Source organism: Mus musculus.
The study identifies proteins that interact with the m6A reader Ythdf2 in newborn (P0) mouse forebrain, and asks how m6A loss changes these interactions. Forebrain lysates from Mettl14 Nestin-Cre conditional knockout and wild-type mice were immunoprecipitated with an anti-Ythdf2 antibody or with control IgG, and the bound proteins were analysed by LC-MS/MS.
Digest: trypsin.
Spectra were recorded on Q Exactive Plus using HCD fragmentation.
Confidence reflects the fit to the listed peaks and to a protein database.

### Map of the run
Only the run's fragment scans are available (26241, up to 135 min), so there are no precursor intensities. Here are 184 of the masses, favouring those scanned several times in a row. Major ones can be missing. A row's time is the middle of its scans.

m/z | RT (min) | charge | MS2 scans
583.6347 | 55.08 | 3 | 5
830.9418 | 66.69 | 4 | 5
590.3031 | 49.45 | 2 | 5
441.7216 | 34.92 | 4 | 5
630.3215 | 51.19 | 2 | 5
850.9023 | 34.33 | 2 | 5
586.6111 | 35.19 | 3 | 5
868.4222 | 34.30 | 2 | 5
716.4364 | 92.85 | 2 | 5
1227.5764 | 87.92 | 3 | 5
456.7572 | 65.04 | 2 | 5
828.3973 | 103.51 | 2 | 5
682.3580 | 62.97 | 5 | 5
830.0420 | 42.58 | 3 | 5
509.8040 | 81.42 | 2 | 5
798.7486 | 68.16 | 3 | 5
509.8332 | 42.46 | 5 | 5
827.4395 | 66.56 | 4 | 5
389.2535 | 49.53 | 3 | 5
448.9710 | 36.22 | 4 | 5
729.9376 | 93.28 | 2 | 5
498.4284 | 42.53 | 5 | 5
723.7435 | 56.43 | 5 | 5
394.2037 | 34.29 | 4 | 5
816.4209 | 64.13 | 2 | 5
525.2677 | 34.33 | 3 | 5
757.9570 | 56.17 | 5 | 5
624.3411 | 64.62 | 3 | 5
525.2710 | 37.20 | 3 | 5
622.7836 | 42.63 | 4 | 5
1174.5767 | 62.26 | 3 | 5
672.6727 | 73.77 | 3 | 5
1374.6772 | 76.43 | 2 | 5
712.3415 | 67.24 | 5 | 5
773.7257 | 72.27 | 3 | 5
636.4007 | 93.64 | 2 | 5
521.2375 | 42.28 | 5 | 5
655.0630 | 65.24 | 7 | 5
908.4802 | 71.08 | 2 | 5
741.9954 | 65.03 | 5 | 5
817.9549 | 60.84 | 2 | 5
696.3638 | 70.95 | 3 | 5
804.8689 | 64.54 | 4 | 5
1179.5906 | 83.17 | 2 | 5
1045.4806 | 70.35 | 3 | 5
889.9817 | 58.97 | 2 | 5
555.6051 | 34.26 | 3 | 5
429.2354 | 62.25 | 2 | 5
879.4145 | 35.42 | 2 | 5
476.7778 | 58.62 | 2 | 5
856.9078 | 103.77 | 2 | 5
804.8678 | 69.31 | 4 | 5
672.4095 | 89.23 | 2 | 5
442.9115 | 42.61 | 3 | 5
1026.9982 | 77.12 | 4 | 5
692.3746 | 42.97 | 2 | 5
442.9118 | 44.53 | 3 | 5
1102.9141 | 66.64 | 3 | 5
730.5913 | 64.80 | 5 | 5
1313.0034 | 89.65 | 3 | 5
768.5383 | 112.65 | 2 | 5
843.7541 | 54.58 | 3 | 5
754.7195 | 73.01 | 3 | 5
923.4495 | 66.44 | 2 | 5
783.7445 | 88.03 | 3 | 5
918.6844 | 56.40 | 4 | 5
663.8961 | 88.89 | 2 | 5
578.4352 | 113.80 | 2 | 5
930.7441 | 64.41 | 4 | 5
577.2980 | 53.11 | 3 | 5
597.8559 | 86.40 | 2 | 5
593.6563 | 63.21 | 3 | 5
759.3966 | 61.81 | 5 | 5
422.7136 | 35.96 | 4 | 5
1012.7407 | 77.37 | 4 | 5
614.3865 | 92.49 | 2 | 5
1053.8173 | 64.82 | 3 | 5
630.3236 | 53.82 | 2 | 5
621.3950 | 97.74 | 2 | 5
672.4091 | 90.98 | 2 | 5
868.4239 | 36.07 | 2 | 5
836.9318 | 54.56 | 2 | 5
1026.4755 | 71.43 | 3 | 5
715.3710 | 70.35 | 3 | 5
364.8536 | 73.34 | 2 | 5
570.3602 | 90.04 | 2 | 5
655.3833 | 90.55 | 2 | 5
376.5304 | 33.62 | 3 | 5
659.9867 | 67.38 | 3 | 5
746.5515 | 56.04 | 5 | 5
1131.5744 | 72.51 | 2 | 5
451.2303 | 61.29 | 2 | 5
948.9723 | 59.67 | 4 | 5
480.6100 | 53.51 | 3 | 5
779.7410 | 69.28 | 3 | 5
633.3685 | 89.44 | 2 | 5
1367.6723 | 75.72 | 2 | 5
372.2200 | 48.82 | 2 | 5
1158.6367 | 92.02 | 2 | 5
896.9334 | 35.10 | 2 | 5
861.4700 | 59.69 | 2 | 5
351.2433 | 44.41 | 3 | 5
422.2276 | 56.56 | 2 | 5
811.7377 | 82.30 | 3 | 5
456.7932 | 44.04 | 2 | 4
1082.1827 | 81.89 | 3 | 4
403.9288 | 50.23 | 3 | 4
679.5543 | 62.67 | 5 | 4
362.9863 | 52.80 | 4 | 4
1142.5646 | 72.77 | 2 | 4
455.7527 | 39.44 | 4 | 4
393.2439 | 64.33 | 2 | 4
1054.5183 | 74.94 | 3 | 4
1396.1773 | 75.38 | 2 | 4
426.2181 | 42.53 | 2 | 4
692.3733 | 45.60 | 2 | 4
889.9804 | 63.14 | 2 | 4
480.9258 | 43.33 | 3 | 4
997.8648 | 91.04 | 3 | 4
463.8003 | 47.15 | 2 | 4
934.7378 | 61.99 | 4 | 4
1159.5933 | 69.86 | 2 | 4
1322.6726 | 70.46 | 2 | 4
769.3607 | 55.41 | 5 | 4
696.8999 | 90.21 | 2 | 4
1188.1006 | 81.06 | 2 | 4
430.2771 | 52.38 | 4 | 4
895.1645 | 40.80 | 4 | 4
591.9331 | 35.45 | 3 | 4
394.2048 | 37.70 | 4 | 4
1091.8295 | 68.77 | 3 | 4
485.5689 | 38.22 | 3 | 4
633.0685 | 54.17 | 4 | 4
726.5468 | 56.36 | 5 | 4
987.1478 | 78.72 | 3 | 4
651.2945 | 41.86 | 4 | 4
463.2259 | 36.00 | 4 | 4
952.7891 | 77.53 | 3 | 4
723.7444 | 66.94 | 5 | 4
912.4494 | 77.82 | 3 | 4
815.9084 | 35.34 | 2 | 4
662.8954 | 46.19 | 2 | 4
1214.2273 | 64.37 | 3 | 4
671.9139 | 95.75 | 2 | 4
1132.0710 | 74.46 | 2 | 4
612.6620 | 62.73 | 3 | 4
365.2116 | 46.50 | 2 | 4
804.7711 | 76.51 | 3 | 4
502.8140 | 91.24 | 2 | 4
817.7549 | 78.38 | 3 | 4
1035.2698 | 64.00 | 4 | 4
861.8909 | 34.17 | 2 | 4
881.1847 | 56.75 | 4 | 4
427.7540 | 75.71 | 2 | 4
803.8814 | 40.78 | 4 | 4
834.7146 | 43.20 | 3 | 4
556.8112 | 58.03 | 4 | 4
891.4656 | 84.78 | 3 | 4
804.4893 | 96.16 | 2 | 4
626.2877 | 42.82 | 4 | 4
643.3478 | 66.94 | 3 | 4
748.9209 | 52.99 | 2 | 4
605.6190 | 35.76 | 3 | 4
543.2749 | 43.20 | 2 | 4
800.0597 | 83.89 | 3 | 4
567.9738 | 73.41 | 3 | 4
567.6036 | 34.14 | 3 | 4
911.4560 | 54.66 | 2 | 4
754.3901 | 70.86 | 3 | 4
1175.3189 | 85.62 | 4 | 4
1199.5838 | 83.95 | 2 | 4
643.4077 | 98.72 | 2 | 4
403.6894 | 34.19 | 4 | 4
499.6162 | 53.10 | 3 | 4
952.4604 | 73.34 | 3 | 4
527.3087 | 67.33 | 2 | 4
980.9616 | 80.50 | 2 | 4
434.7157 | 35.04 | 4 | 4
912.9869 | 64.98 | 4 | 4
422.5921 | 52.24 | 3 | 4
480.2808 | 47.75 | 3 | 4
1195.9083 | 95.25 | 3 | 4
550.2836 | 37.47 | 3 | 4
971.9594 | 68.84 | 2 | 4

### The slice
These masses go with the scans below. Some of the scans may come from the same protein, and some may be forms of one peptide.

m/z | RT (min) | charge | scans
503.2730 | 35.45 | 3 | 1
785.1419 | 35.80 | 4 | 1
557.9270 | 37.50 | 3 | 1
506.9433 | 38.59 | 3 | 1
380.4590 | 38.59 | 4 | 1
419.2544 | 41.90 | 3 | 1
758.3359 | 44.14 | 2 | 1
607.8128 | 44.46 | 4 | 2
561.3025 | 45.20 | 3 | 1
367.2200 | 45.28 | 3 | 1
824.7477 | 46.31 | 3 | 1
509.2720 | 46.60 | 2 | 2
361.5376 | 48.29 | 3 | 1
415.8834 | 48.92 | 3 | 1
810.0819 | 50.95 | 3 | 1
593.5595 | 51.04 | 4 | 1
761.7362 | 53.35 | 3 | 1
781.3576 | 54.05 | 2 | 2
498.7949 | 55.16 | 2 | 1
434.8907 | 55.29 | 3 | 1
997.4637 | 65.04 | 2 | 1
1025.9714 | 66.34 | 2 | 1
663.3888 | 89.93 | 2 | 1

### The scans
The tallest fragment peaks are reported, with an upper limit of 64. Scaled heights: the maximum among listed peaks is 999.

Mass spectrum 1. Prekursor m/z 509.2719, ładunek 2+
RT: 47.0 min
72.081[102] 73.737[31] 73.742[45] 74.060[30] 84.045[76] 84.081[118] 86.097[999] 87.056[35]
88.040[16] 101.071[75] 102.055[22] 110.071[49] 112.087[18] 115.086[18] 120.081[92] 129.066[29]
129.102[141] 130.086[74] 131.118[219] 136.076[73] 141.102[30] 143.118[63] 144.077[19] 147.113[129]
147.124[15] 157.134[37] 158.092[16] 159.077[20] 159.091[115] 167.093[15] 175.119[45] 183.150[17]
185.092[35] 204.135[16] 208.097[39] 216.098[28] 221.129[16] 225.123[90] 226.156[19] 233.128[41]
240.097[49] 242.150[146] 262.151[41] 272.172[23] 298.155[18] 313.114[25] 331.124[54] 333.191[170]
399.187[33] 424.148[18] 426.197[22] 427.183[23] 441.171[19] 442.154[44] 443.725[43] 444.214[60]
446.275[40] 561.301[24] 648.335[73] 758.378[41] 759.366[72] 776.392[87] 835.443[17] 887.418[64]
Annotation:
y1 147.113
y2 333.191
y3 446.275
y4 561.301
y5 648.335
y6 776.392
b2 242.150
y1-H2O 129.102
y1-NH3 130.086
y6-H2O 758.378
y6-NH3 759.366
y7-NH3 887.418
y7-H2O 2+ 443.725
y7-NH3 2+ 444.214
b2-NH3 225.123
internal QS 216.098
internal QSD-H2O 313.114
internal QSD 331.124
imm. Q-NH3 84.045
imm. K-NH3 84.081
imm. L/I 86.097
imm. D 88.040
imm. Q 101.071
imm. W 159.091
Assignment: LQQSDIWK
Chance of being right: 99%
Protein: Heparan sulfate 2-O-sulfotransferase 1 (Hs2st1, Q8R3H7)

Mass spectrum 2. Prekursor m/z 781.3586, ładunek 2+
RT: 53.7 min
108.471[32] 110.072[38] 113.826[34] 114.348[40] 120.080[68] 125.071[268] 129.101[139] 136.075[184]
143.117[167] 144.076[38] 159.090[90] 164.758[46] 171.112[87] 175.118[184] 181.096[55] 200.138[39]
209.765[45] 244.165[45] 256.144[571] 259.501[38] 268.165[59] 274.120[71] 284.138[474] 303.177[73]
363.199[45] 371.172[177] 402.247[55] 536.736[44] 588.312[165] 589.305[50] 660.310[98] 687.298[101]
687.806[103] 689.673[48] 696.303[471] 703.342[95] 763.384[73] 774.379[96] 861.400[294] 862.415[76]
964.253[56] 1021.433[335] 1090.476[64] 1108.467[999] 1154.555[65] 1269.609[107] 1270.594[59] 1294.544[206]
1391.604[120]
Annotation:
y1 175.118
y10 1108.467
y11 1294.544
y12 1391.604
y12 2+ 696.303
b2 171.112
b3 268.165
y12-H2O 2+ 687.298
a2 143.117
imm. W 159.090
y12-H2O 2+ 13C 687.806
Assignment: VAPWC[Carbamidomethyl]GC[Carbamidomethyl]AASGNRR
Chance of being right: 90%
Protein: GDNF family receptor alpha-4 (Gfra4, Q9JJT2)

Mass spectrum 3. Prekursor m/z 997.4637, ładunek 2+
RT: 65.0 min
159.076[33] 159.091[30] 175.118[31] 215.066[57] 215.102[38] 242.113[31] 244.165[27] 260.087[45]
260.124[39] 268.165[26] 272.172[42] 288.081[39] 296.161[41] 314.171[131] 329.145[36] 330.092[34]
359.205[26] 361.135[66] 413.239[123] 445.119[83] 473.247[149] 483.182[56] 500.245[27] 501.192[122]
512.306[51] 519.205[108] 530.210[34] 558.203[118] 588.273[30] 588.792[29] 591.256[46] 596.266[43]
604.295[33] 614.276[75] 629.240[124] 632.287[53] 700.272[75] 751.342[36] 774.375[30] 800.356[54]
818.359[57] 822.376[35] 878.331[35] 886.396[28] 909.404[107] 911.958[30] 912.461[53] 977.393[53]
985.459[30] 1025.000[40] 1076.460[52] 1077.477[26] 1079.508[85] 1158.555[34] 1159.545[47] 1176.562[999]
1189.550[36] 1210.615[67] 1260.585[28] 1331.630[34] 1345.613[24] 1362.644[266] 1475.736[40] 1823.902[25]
Annotation:
y1 175.118
y2 272.172
y3 359.205
y4 473.247
y5 588.273
y6 751.342
y7 822.376
y8 909.404
y10 1079.508
y11 1176.562
y11 2+ 588.792
y12 1362.644
y13 1475.736
b2 159.076
b3 260.124
b6 519.205
b7 632.287
b8 818.359
y11-H2O 1158.555
y11-NH3 1159.545
y12-NH3 1345.613
b3-H2O 242.113
b4-H2O 329.145
b6-H2O 501.192
b7-H2O 614.276
b8-H2O 800.356
a7 604.295
internal SGD 260.087
internal PGL 268.165
internal TSGD 361.135
imm. W 159.091
Assignment: SATSGDIWPGLSAYDNSPR
Chance of being right: 99%
Protein: Bcl-2-associated transcription factor 1 (Bclaf1, Q8K019)

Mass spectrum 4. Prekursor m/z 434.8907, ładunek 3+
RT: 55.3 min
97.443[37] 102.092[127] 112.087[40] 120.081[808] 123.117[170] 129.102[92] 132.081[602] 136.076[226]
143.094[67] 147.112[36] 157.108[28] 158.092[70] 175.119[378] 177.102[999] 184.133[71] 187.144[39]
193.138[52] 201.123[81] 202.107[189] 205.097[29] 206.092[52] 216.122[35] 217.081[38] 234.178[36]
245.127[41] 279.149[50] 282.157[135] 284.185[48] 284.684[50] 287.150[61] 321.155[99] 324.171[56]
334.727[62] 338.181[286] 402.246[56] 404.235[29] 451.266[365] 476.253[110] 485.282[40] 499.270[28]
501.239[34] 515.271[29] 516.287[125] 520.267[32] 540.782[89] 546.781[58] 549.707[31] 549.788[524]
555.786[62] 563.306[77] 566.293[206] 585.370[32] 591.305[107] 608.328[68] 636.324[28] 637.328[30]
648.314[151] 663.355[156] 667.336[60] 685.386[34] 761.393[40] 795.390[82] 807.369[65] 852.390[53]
Annotation:
y1 175.119
y2 338.181
y3 451.266
y4 566.293
y5 667.336
y8 2+ 476.253
y9 2+ 549.788
b1 205.097
b5 636.324
y1-H2O 157.108
y1-NH3 158.092
y2-NH3 321.155
y9-H2O 2+ 540.782
a1 177.102
a2 324.171
a5 608.328
internal TD 217.081
imm. R-NH3 112.087
imm. F 120.081
imm. Y 136.076
Assignment: [Carbamidomethyl]-FFRGATDLYR
Chance of being right: 85%
Could also be: other (15%)
Protein: Heparan sulfate 2-O-sulfotransferase 1 (Hs2st1, Q8R3H7)

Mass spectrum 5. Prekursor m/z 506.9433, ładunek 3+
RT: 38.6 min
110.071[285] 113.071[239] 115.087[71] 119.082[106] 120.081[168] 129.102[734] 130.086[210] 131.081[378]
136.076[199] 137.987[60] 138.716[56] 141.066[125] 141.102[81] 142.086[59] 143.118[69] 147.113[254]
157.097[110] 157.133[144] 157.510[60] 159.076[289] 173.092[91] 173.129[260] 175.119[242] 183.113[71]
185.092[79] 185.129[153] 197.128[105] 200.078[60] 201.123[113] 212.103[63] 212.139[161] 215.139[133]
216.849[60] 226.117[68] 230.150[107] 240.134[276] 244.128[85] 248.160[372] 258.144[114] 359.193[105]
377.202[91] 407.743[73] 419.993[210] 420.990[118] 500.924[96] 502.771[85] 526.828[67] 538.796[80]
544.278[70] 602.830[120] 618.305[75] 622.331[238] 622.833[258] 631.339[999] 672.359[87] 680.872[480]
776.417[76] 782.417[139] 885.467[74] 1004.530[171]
Annotation:
y1 147.113
y2 248.160
y3 377.202
y6 776.417
y8 1004.530
y8 2+ 502.771
y10 2+ 602.830
y11 2+ 631.339
y12 2+ 680.872
b2 159.076
b3 258.144
y1-H2O 129.102
y1-NH3 130.086
y3-H2O 359.193
y11-H2O 2+ 622.331
y12-NH3 2+ 672.359
b2-H2O 141.066
b3-H2O 240.134
a2 131.081
a3 230.150
internal VG 157.097
internal TV-CO 173.129
internal TV-H2O 183.113
internal TV 201.123
internal KD 244.128
y11-H2O 2+ 13C 622.833
Assignment: GTVGSILDRKDETK
Chance of being right: 99%
Protein: ATP-binding cassette sub-family E member 1 (Abce1, P61222)

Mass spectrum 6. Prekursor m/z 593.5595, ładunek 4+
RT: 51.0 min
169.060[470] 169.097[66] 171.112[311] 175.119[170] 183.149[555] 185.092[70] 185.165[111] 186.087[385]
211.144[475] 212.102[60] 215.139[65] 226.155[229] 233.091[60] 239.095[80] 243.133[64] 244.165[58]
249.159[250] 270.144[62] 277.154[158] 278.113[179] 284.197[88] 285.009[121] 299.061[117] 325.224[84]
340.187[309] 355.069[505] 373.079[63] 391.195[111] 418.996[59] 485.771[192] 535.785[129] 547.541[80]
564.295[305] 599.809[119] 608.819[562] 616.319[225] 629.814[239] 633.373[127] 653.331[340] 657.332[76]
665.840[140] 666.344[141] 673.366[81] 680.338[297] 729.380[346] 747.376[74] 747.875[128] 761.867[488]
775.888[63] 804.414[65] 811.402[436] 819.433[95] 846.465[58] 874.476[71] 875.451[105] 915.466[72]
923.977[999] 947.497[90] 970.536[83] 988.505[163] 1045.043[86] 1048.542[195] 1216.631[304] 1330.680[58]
Annotation:
y1 175.119
y9 2+ 535.785
y10 2+ 564.295
y11 2+ 629.814
y12 2+ 680.338
y13 2+ 761.867
y14 2+ 811.402
y15 2+ 875.451
y16 2+ 923.977
y16 3+ 616.319
y17 2+ 988.505
y18 2+ 1045.043
y19 3+ 729.380
b2 186.087
y16-NH3 2+ 915.466
b2-NH3 169.060
internal PKV 325.224
internal PLE 340.187
Assignment: GQPLEPKVYTMGPPREELSSR
Chance of being right: 99%
Looks chimeric with: AVIYNPATQADWTAKK/3 at m/z 592.98, with b2 171.112, b3 284.197, y5 633.373, y7 819.433, y8 947.497, y9 1048.542, y11 1216.631, y12 1330.680

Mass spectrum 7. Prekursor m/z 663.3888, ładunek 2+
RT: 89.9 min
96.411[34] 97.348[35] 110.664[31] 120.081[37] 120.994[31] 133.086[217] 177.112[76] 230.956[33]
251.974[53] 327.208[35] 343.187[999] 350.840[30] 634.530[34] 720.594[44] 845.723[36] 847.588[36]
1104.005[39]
Annotation:
b2 343.187
Assignment: RWALPVDLSIR
Chance of being right: 60%
Could also be: other (40%)
Protein: Proton-coupled amino acid transporter 2 (Slc36a2, Q8BHK3), if the peptide is right

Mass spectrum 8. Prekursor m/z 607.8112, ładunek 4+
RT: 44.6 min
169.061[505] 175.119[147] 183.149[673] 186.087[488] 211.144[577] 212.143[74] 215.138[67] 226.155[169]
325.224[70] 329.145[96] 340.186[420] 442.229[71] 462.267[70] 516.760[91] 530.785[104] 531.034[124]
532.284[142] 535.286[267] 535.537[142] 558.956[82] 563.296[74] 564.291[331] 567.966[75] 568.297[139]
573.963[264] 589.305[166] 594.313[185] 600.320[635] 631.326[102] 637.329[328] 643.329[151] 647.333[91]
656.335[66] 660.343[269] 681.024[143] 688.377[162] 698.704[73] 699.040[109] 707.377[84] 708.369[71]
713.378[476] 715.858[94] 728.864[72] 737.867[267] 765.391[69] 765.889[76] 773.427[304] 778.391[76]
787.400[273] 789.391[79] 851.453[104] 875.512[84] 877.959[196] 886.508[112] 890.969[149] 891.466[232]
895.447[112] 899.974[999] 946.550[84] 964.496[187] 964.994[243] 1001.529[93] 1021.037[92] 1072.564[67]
Annotation:
y1 175.119
y4 462.267
y10 2+ 564.291
b2 186.087
b9 2+ 535.286
b2-NH3 169.061
Assignment: GQPLE[Carbamidomethyl]PKVYTMGPPREELSSR
Chance of being right: 15%
Could also be: GQPLEPKVYTM[Carbamidomethyl]GPPREELSSR (5%); GQPLEPK[Carbamidomethyl]VYTMGPPREELSSR (5%); GQPLEPKVYTMGPPREE[Carbamidomethyl]LSSR (5%); other (70%)

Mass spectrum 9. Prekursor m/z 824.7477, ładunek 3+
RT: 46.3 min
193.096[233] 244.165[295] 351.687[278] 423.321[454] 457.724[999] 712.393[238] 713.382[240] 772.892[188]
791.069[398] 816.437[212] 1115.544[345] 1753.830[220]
Annotation: none
Assignment: unidentified

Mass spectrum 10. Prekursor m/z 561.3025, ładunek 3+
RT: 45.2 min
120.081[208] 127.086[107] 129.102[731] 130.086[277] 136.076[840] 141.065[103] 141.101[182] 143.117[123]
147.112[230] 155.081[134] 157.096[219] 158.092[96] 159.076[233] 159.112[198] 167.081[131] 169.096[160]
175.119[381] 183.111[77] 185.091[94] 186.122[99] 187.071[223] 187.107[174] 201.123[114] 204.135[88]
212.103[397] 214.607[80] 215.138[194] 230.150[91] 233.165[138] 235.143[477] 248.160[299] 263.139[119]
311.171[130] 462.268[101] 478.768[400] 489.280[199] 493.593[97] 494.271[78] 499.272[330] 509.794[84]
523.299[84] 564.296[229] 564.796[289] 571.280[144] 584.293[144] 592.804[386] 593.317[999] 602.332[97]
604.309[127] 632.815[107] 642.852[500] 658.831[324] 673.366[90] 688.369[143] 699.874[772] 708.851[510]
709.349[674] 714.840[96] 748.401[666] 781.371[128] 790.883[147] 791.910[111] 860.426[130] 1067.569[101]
Annotation:
y1 175.119
y5 489.280
y6 604.309
y9 2+ 478.768
y11 2+ 593.317
y12 2+ 642.852
y13 2+ 699.874
y14 2+ 748.401
y14 3+ 499.272
y15 2+ 791.910
b2 187.107
y1-NH3 158.092
y10-NH3 1067.569
b2-H2O 169.096
b7-NH3 709.349
b13-H2O 2+ 673.366
a2 159.112
internal PNV 311.171
Assignment: VSPNVTQPVRDLGSGR
Chance of being right: 99%
Protein: Polynucleotide 5'-hydroxyl-kinase NOL9 (Nol9, Q3TZX8)

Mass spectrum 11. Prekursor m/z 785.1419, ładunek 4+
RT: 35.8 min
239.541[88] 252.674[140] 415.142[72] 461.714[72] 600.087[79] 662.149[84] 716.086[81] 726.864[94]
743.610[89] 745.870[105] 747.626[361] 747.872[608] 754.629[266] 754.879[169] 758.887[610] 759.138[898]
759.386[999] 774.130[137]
Annotation: none
Assignment: unidentified

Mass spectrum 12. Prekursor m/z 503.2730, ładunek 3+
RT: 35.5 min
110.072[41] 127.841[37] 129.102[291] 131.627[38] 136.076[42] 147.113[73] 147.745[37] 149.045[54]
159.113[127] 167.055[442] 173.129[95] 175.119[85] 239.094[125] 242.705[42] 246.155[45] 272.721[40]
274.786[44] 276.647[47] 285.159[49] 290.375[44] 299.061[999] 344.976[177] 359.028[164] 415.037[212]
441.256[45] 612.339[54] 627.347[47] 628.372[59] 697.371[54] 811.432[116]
Annotation:
y1 175.119
y6 627.347
y8 811.432
b3 441.256
b4 2+ 285.159
b5 697.371
b4-NH3 2+ 276.647
Assignment: [Carbamidomethyl]-RLNQQPSQGLGPR
Chance of being right: 35%
Could also be: other (65%)
Protein: Guanine nucleotide-binding protein-like 1 (Gnl1, P36916), if the peptide is right

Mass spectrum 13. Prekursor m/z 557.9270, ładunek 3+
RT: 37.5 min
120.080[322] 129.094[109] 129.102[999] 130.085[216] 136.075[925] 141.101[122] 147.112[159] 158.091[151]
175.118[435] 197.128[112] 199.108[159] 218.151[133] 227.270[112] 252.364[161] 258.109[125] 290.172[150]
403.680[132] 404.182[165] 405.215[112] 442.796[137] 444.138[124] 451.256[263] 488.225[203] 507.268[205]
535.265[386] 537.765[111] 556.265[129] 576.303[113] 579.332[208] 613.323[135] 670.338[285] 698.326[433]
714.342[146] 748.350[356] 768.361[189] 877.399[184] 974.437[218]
Annotation:
y1 147.112
y2 218.151
y5 576.303
y7 748.350
y8 877.399
y9 974.437
b5 535.265
b6 698.326
y1-H2O 129.102
y1-NH3 130.085
a5 507.268
a6 670.338
imm. F 120.080
imm. Y 136.075
Assignment: GRSSFYPEGDQETAK
Chance of being right: 99%
Protein: Bcl-2-associated transcription factor 1 (Bclaf1, Q8K019)

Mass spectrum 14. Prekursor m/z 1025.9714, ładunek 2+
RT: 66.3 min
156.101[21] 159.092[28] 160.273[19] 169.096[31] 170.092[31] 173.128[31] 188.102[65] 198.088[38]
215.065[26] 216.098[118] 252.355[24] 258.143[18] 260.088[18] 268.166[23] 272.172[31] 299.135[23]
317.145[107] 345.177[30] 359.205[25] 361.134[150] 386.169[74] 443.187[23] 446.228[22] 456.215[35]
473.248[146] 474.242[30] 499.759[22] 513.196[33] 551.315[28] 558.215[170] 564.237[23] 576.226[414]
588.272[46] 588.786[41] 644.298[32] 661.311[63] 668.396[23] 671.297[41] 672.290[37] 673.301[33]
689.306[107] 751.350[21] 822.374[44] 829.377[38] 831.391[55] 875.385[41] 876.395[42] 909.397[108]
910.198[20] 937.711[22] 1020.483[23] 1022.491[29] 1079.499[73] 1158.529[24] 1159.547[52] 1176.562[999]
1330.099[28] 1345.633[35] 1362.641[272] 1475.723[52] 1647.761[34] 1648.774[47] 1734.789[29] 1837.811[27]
Relative to scan 3, this peptide measures about 57.02 Da heavier. Recurring here: scan 3's y5, y7, y8, y10, y11, y11 2+, y12 and y13. Shifted by that mass: scan 3's b2 to 216.098, b3 to 317.145, b6 to 576.226, b7 to 689.306, b8 to 875.385.
Annotation:
y2 272.172
y3 359.205
y4 473.248
y5 588.272
y7 822.374
y8 909.397
y9 1022.491
y10 1079.499
y11 1176.562
y11 2+ 588.786
y12 1362.641
y13 1475.723
y15 1647.761
y16 1734.789
b2 216.098
b3 317.145
b6 576.226
b7 689.306
b8 875.385
y4-NH3 456.215
y11-NH3 1159.547
y12-NH3 1345.633
y12-NH3 2+ 673.301
b2-H2O 198.088
b3-H2O 299.135
b4-H2O 386.169
b5-H2O 443.187
b6-H2O 558.215
b7-H2O 671.297
a2 188.102
a7 661.311
internal GLS 258.143
internal SGD 260.088
internal PGL 268.166
internal TSGD 361.134
imm. W 159.092
b8 13C 876.395
y15 13C 1648.774
Assignment: [Carbamidomethyl]-SATSGDIWPGLSAYDNSPR
Chance of being right: 70%
Could also be: other (30%)
Protein: Bcl-2-associated transcription factor 1 (Bclaf1, Q8K019), if the peptide is right

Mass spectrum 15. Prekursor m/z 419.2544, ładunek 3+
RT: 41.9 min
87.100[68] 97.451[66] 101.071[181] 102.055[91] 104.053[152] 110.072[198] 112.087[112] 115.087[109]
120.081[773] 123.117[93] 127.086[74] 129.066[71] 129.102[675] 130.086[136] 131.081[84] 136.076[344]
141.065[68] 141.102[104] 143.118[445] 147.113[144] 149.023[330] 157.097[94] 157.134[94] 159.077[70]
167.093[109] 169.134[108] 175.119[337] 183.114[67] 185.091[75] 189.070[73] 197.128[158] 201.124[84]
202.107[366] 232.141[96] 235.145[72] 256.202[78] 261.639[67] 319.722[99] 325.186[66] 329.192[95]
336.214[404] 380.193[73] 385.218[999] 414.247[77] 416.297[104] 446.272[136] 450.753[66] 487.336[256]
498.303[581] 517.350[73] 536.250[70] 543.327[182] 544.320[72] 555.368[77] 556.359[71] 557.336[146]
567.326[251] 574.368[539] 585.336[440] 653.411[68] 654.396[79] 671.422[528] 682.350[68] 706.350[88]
Annotation:
y1 147.113
y3 416.297
y4 487.336
y5 574.368
y6 671.422
y6 2+ 336.214
b3 385.218
b4 498.303
b5 585.336
y1-H2O 129.102
y1-NH3 130.086
y5-H2O 556.359
y5-NH3 557.336
y6-H2O 653.411
y6-NH3 654.396
b2-NH3 2+ 127.086
b5-H2O 567.326
internal SA-CO 131.081
internal SA-H2O 141.065
internal SP-CO 157.097
internal SA 159.077
internal IS-H2O 183.114
internal SP 185.091
internal IS 201.124
imm. R-NH3 112.087
Assignment: RIDISPSALRK
Chance of being right: 99%
Protein: Bcl-2-associated transcription factor 1 (Bclaf1, Q8K019)

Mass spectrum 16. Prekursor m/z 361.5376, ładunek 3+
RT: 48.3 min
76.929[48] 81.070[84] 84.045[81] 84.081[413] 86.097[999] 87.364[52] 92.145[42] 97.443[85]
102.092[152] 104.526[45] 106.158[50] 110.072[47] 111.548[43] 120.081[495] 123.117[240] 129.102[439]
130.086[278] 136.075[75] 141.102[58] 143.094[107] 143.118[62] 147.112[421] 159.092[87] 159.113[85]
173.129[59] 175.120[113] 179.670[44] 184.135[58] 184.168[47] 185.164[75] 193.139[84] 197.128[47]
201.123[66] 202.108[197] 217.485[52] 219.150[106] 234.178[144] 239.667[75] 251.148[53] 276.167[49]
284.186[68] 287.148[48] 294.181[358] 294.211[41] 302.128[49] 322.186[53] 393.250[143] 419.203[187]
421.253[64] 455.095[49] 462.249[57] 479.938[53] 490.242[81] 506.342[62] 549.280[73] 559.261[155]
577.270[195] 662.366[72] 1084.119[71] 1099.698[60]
Annotation:
y1 147.112
y2 294.181
y3 393.250
y3 2+ 197.128
b3 419.203
b4 490.242
b5 577.270
y1-H2O 129.102
y1-NH3 130.086
b2-NH3 287.148
b5-H2O 559.261
a4 462.249
a5 549.280
internal SL-CO 173.129
internal SL 201.123
imm. K-NH3 84.081
imm. L/I 86.097
imm. F 120.081
Assignment: FRDASLVFK
Chance of being right: 99%
Protein: ATP-binding cassette sub-family E member 1 (Abce1, P61222)

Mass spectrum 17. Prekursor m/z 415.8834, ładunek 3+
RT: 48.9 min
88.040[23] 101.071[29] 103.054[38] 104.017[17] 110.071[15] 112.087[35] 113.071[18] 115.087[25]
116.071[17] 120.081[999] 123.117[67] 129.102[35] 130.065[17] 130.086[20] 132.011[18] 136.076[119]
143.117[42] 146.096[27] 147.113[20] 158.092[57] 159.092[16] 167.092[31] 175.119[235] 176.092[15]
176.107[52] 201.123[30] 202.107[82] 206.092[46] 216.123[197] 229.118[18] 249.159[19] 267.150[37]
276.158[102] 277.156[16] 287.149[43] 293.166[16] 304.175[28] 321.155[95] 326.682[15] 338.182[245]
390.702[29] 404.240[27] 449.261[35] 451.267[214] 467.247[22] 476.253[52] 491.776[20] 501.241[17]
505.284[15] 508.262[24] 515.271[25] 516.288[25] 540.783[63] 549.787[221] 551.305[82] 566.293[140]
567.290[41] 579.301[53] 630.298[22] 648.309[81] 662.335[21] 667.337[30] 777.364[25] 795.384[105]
Compared with scan 4, this peptide measures about 57.02 Da lighter. The peaks in common include that scan's y1, y2, y3, y4, y5, y8 2+ and y9 2+. Shifted by that mass: that scan's b5 to 579.301.
Annotation:
y1 175.119
y2 338.182
y3 451.267
y4 566.293
y5 667.337
y8 2+ 476.253
y9 2+ 549.787
b4 508.262
b5 579.301
b7 795.384
y1-NH3 158.092
y2-NH3 321.155
y8-H2O 2+ 467.247
y9-H2O 2+ 540.783
b6-H2O 662.335
b7-H2O 777.364
a2 267.150
a5 551.305
internal DL-CO 201.123
internal DL 229.118
internal LY-CO 249.159
internal LY 277.156
internal FR 304.175
imm. D 88.040
imm. R-NH3 112.087
imm. F 120.081
imm. Y 136.076
Assignment: FFRGATDLYR
Chance of being right: 99%
Protein: Heparan sulfate 2-O-sulfotransferase 1 (Hs2st1, Q8R3H7)

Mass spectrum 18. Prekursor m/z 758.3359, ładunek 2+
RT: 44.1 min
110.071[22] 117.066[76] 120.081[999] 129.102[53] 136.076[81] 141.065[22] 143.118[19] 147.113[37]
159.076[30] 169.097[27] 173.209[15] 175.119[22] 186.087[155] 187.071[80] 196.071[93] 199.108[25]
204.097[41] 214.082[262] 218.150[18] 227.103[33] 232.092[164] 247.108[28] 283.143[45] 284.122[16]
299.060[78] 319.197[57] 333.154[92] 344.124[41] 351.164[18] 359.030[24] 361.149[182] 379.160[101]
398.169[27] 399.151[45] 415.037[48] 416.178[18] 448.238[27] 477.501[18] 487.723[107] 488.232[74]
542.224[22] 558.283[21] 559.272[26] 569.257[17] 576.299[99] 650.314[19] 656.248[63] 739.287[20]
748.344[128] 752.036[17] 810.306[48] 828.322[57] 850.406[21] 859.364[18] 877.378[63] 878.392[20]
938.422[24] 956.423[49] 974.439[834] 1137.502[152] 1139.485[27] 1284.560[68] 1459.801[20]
Relative to scan 13, this peptide measures about 156.10 Da lighter. The peaks in common include scan 13's y1, y2, y5, y7 and y9. Moved by the same mass: that scan's b5 to 379.160 (b3 here), b6 to 542.224 (b4 here).
Annotation:
y1 147.113
y2 218.150
y3 319.197
y4 448.238
y5 576.299
y7 748.344
y9 974.439
y9 2+ 487.723
y10 1137.502
y10 2+ 569.257
y11 1284.560
b2 232.092
b3 379.160
b4 542.224
y1-H2O 129.102
y5-H2O 558.283
y5-NH3 559.272
y9-H2O 956.423
b2-H2O 214.082
b3-H2O 361.149
a1 117.066
a2 204.097
a3 351.164
internal EG-CO 159.076
internal EG 187.071
internal PE-CO 199.108
internal PE 227.103
internal PEG 284.122
internal SFY 398.169
internal PEGD 399.151
internal PEGDQE 656.248
imm. F 120.081
imm. Y 136.076
Assignment: [Carbamidomethyl]-SSFYPEGDQETAK
Chance of being right: 70%
Could also be: other (30%)
Protein: Bcl-2-associated transcription factor 1 (Bclaf1, Q8K019), if the peptide is right

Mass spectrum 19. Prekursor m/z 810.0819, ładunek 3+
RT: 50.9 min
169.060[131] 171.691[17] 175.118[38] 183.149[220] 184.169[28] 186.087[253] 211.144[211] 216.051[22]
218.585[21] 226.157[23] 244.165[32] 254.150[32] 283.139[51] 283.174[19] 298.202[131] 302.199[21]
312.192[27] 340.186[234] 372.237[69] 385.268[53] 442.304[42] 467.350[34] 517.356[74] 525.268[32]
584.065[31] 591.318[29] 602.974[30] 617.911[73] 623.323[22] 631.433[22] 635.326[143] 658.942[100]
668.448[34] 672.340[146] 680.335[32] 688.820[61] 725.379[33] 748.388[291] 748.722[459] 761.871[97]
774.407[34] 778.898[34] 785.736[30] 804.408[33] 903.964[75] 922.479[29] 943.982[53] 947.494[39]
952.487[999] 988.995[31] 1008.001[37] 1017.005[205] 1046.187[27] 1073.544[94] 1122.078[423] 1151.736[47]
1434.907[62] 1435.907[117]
Annotation:
y1 175.118
y5 591.318
y12 2+ 680.335
y13 2+ 761.871
y15 2+ 903.964
y16 2+ 952.487
y17 2+ 1017.005
y18 2+ 1073.544
y19 2+ 1122.078
y19 3+ 748.388
b2 186.087
b3 283.139
b5 525.268
y16-NH3 2+ 943.982
y17-H2O 2+ 1008.001
b2-NH3 169.060
p-NH3 3+ 804.408
internal PL-CO 183.149
internal PL 211.144
internal PK[Carbamidomethyl] 283.174
internal PLE 340.186
y19 3+ 13C 748.722
Assignment: GQPLEPK[Carbamidomethyl]VYTMGPPREELSSR
Chance of being right: 40%
Could also be: other (60%)

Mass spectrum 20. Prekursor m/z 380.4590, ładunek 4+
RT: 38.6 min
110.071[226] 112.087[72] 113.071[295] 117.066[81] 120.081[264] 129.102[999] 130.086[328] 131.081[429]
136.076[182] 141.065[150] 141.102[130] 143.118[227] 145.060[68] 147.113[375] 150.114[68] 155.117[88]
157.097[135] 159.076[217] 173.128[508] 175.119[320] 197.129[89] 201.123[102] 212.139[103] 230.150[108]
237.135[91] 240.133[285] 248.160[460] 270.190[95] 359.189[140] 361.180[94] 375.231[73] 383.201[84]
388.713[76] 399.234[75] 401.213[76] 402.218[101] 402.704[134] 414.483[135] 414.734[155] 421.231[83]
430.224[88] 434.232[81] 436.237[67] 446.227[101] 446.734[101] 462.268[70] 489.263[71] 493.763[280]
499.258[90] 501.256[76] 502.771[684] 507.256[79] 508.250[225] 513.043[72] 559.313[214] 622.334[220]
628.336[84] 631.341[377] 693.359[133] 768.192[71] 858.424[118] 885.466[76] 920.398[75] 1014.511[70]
Same neutral mass as scan 5, at another charge and at about the same time. Recurring here: scan 5's b2, y1, y2, y8 2+ and y11 2+.
Annotation:
y1 147.113
y2 248.160
y6 2+ 388.713
y7 2+ 446.227
y8 2+ 502.771
y9 2+ 559.313
y10 3+ 402.218
y11 2+ 631.341
y11 3+ 421.231
b2 159.076
y1-H2O 129.102
y1-NH3 130.086
y3-H2O 359.189
y8-H2O 2+ 493.763
y11-H2O 2+ 622.334
b2-H2O 141.065
b3-H2O 240.133
a2 131.081
a3 230.150
internal GS-CO 117.066
internal GS 145.060
internal VG 157.097
internal TV-CO 173.128
internal TV 201.123
imm. R-NH3 112.087
Assignment: GTVGSILDRKDETK
Chance of being right: 99%
Protein: ATP-binding cassette sub-family E member 1 (Abce1, P61222)

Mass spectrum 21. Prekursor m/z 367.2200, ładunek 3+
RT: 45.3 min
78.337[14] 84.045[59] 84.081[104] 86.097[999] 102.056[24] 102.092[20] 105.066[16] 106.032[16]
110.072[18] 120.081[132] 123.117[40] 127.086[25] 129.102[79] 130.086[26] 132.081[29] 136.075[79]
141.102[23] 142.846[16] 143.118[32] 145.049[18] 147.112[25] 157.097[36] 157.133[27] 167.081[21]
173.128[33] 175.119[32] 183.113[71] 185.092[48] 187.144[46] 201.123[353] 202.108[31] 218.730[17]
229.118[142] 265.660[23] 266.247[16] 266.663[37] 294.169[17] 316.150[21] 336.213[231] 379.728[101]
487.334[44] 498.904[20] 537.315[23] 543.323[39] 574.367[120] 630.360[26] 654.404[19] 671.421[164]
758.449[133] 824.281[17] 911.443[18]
Compared with scan 15, this peptide measures about 156.10 Da lighter. Shared peaks include that scan's y1, y4, y5, y6 and y6 2+. Moved by the same mass: that scan's b3 to 229.118 (b2 here).
Annotation:
y1 147.112
y4 487.334
y5 574.367
y6 671.421
y6 2+ 336.213
y7 758.449
y7 2+ 379.728
b2 229.118
y1-H2O 129.102
y1-NH3 130.086
a2 201.123
internal SP-CO 157.097
internal SP-H2O 167.081
internal SP 185.092
internal DIS 316.150
imm. K-NH3 84.081
imm. L/I 86.097
Assignment: IDISPSALRK
Chance of being right: 99%
Protein: Bcl-2-associated transcription factor 1 (Bclaf1, Q8K019)

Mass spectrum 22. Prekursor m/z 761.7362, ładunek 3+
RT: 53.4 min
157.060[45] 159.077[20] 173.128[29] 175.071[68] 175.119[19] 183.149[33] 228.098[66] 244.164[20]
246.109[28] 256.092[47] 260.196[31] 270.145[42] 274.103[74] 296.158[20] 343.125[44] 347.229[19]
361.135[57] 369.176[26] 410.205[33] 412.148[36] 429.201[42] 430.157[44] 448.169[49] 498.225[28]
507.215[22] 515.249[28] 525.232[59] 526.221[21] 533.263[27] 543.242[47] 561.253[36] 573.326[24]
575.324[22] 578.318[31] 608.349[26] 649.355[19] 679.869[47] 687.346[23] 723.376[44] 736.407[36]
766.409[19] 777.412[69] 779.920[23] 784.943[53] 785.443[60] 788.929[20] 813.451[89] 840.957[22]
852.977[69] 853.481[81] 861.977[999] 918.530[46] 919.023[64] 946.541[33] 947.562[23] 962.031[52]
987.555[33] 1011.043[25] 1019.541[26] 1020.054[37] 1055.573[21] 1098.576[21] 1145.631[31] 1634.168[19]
Annotation:
y2 260.196
y3 347.229
y6 578.318
y7 649.355
y9 777.412
y11 987.555
y14 2+ 679.869
y15 2+ 736.407
y16 2+ 784.943
y17 2+ 813.451
y18 2+ 861.977
y19 2+ 918.530
y20 2+ 962.031
y21 2+ 1019.541
y23 2+ 1098.576
b2 175.071
b3 246.109
b4 361.135
b5 448.169
b6 561.253
y18-H2O 2+ 852.977
y18-NH3 2+ 853.481
y21-NH3 2+ 1011.043
b2-H2O 157.060
b3-H2O 228.098
b4-H2O 343.125
b5-H2O 430.157
b6-H2O 543.242
internal SA 159.077
internal SAD-H2O 256.092
internal SAD 274.103
internal PGPISR 608.349
y16 2+ 13C 785.443
y19 2+ 13C 919.023
Assignment: SSADSLPGPISRQPLGAASGSSLK
Chance of being right: 99%
Protein: Nuclear receptor coactivator 5 (Ncoa5, Q91W39)

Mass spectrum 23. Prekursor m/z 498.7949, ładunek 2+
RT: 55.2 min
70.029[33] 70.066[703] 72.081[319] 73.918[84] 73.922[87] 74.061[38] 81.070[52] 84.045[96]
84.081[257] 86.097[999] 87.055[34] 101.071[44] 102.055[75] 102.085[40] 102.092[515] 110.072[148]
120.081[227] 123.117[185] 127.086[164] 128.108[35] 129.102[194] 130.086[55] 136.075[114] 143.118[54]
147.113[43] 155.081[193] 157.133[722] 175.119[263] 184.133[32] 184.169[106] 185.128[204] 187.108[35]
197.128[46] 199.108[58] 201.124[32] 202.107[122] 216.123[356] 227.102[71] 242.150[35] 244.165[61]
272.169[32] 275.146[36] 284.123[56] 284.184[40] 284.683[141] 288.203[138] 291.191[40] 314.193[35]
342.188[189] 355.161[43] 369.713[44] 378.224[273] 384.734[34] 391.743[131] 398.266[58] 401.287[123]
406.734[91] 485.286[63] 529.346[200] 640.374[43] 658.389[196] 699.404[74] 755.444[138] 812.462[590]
Annotation:
y1 175.119
y2 288.203
y3 401.287
y4 529.346
y5 658.389
y6 755.444
y6 2+ 378.224
y7 812.462
y7 2+ 406.734
b2 185.128
b3 242.150
y5-H2O 640.374
y6-NH3 2+ 369.713
a2 157.133
internal GP-CO 127.086
internal GP 155.081
internal PE-CO 199.108
internal PE 227.102
internal GPE 284.123
internal PEQ 355.161
imm. P 70.066
imm. E-H2O 84.045
imm. L/I 86.097
imm. Q 101.071
imm. E 102.055
Assignment: ALGPEQLLR
Chance of being right: 99%
Protein: Guanine nucleotide-binding protein-like 1 (Gnl1, P36916)

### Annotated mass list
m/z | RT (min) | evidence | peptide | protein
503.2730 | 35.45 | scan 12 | [Carbamidomethyl]-RLNQQPSQGLGPR (only a guess) | Gnl1, if the peptide is right
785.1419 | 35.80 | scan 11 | unknown | -
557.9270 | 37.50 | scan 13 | GRSSFYPEGDQETAK | Bclaf1
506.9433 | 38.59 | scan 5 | GTVGSILDRKDETK | Abce1
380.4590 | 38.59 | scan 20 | GTVGSILDRKDETK | Abce1
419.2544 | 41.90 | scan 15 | RIDISPSALRK | Bclaf1
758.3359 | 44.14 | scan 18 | [Carbamidomethyl]-SSFYPEGDQETAK (uncertain) | Bclaf1, if the peptide is right
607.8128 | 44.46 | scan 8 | GQPLE[Carbamidomethyl]PKVYTMGPPREELSSR (only a guess) | -
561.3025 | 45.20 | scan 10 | VSPNVTQPVRDLGSGR | Nol9
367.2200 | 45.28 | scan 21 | IDISPSALRK | Bclaf1
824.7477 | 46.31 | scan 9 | unknown | -
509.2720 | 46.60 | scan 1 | LQQSDIWK | Hs2st1
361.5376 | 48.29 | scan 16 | FRDASLVFK | Abce1
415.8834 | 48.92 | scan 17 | FFRGATDLYR | Hs2st1
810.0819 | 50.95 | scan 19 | GQPLEPK[Carbamidomethyl]VYTMGPPREELSSR (only a guess) | -
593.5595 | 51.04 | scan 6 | GQPLEPKVYTMGPPREELSSR | -
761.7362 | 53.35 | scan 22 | SSADSLPGPISRQPLGAASGSSLK | Ncoa5
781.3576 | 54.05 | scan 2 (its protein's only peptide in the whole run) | VAPWC[Carbamidomethyl]GC[Carbamidomethyl]AASGNRR | Gfra4 (rests on one peptide)
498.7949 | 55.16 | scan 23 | ALGPEQLLR | Gnl1
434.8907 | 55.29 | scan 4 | [Carbamidomethyl]-FFRGATDLYR | Hs2st1
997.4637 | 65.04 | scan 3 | SATSGDIWPGLSAYDNSPR | Bclaf1
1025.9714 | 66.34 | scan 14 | [Carbamidomethyl]-SATSGDIWPGLSAYDNSPR (uncertain) | Bclaf1, if the peptide is right
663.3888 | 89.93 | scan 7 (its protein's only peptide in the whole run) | RWALPVDLSIR (uncertain) | Slc36a2, if the peptide is right (rests on one peptide)

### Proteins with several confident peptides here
- Scans 1, 4 and 17: 2 peptides of Heparan sulfate 2-O-sulfotransferase 1 (Hs2st1, Q8R3H7). These scans cover residues 271-280 and 304-311 of its 356 residues.
- Scans 3, 13, 15 and 21: 4 peptides of Bcl-2-associated transcription factor 1 (Bclaf1, Q8K019). These scans cover residues 205-223, 316-330 and 652-662 of its 919 residues. Scans 14 and 18 may belong here too.
- Scans 5, 16 and 20: 2 peptides of ATP-binding cassette sub-family E member 1 (Abce1, P61222). These scans cover residues 182-195 and 324-332 of its 599 residues.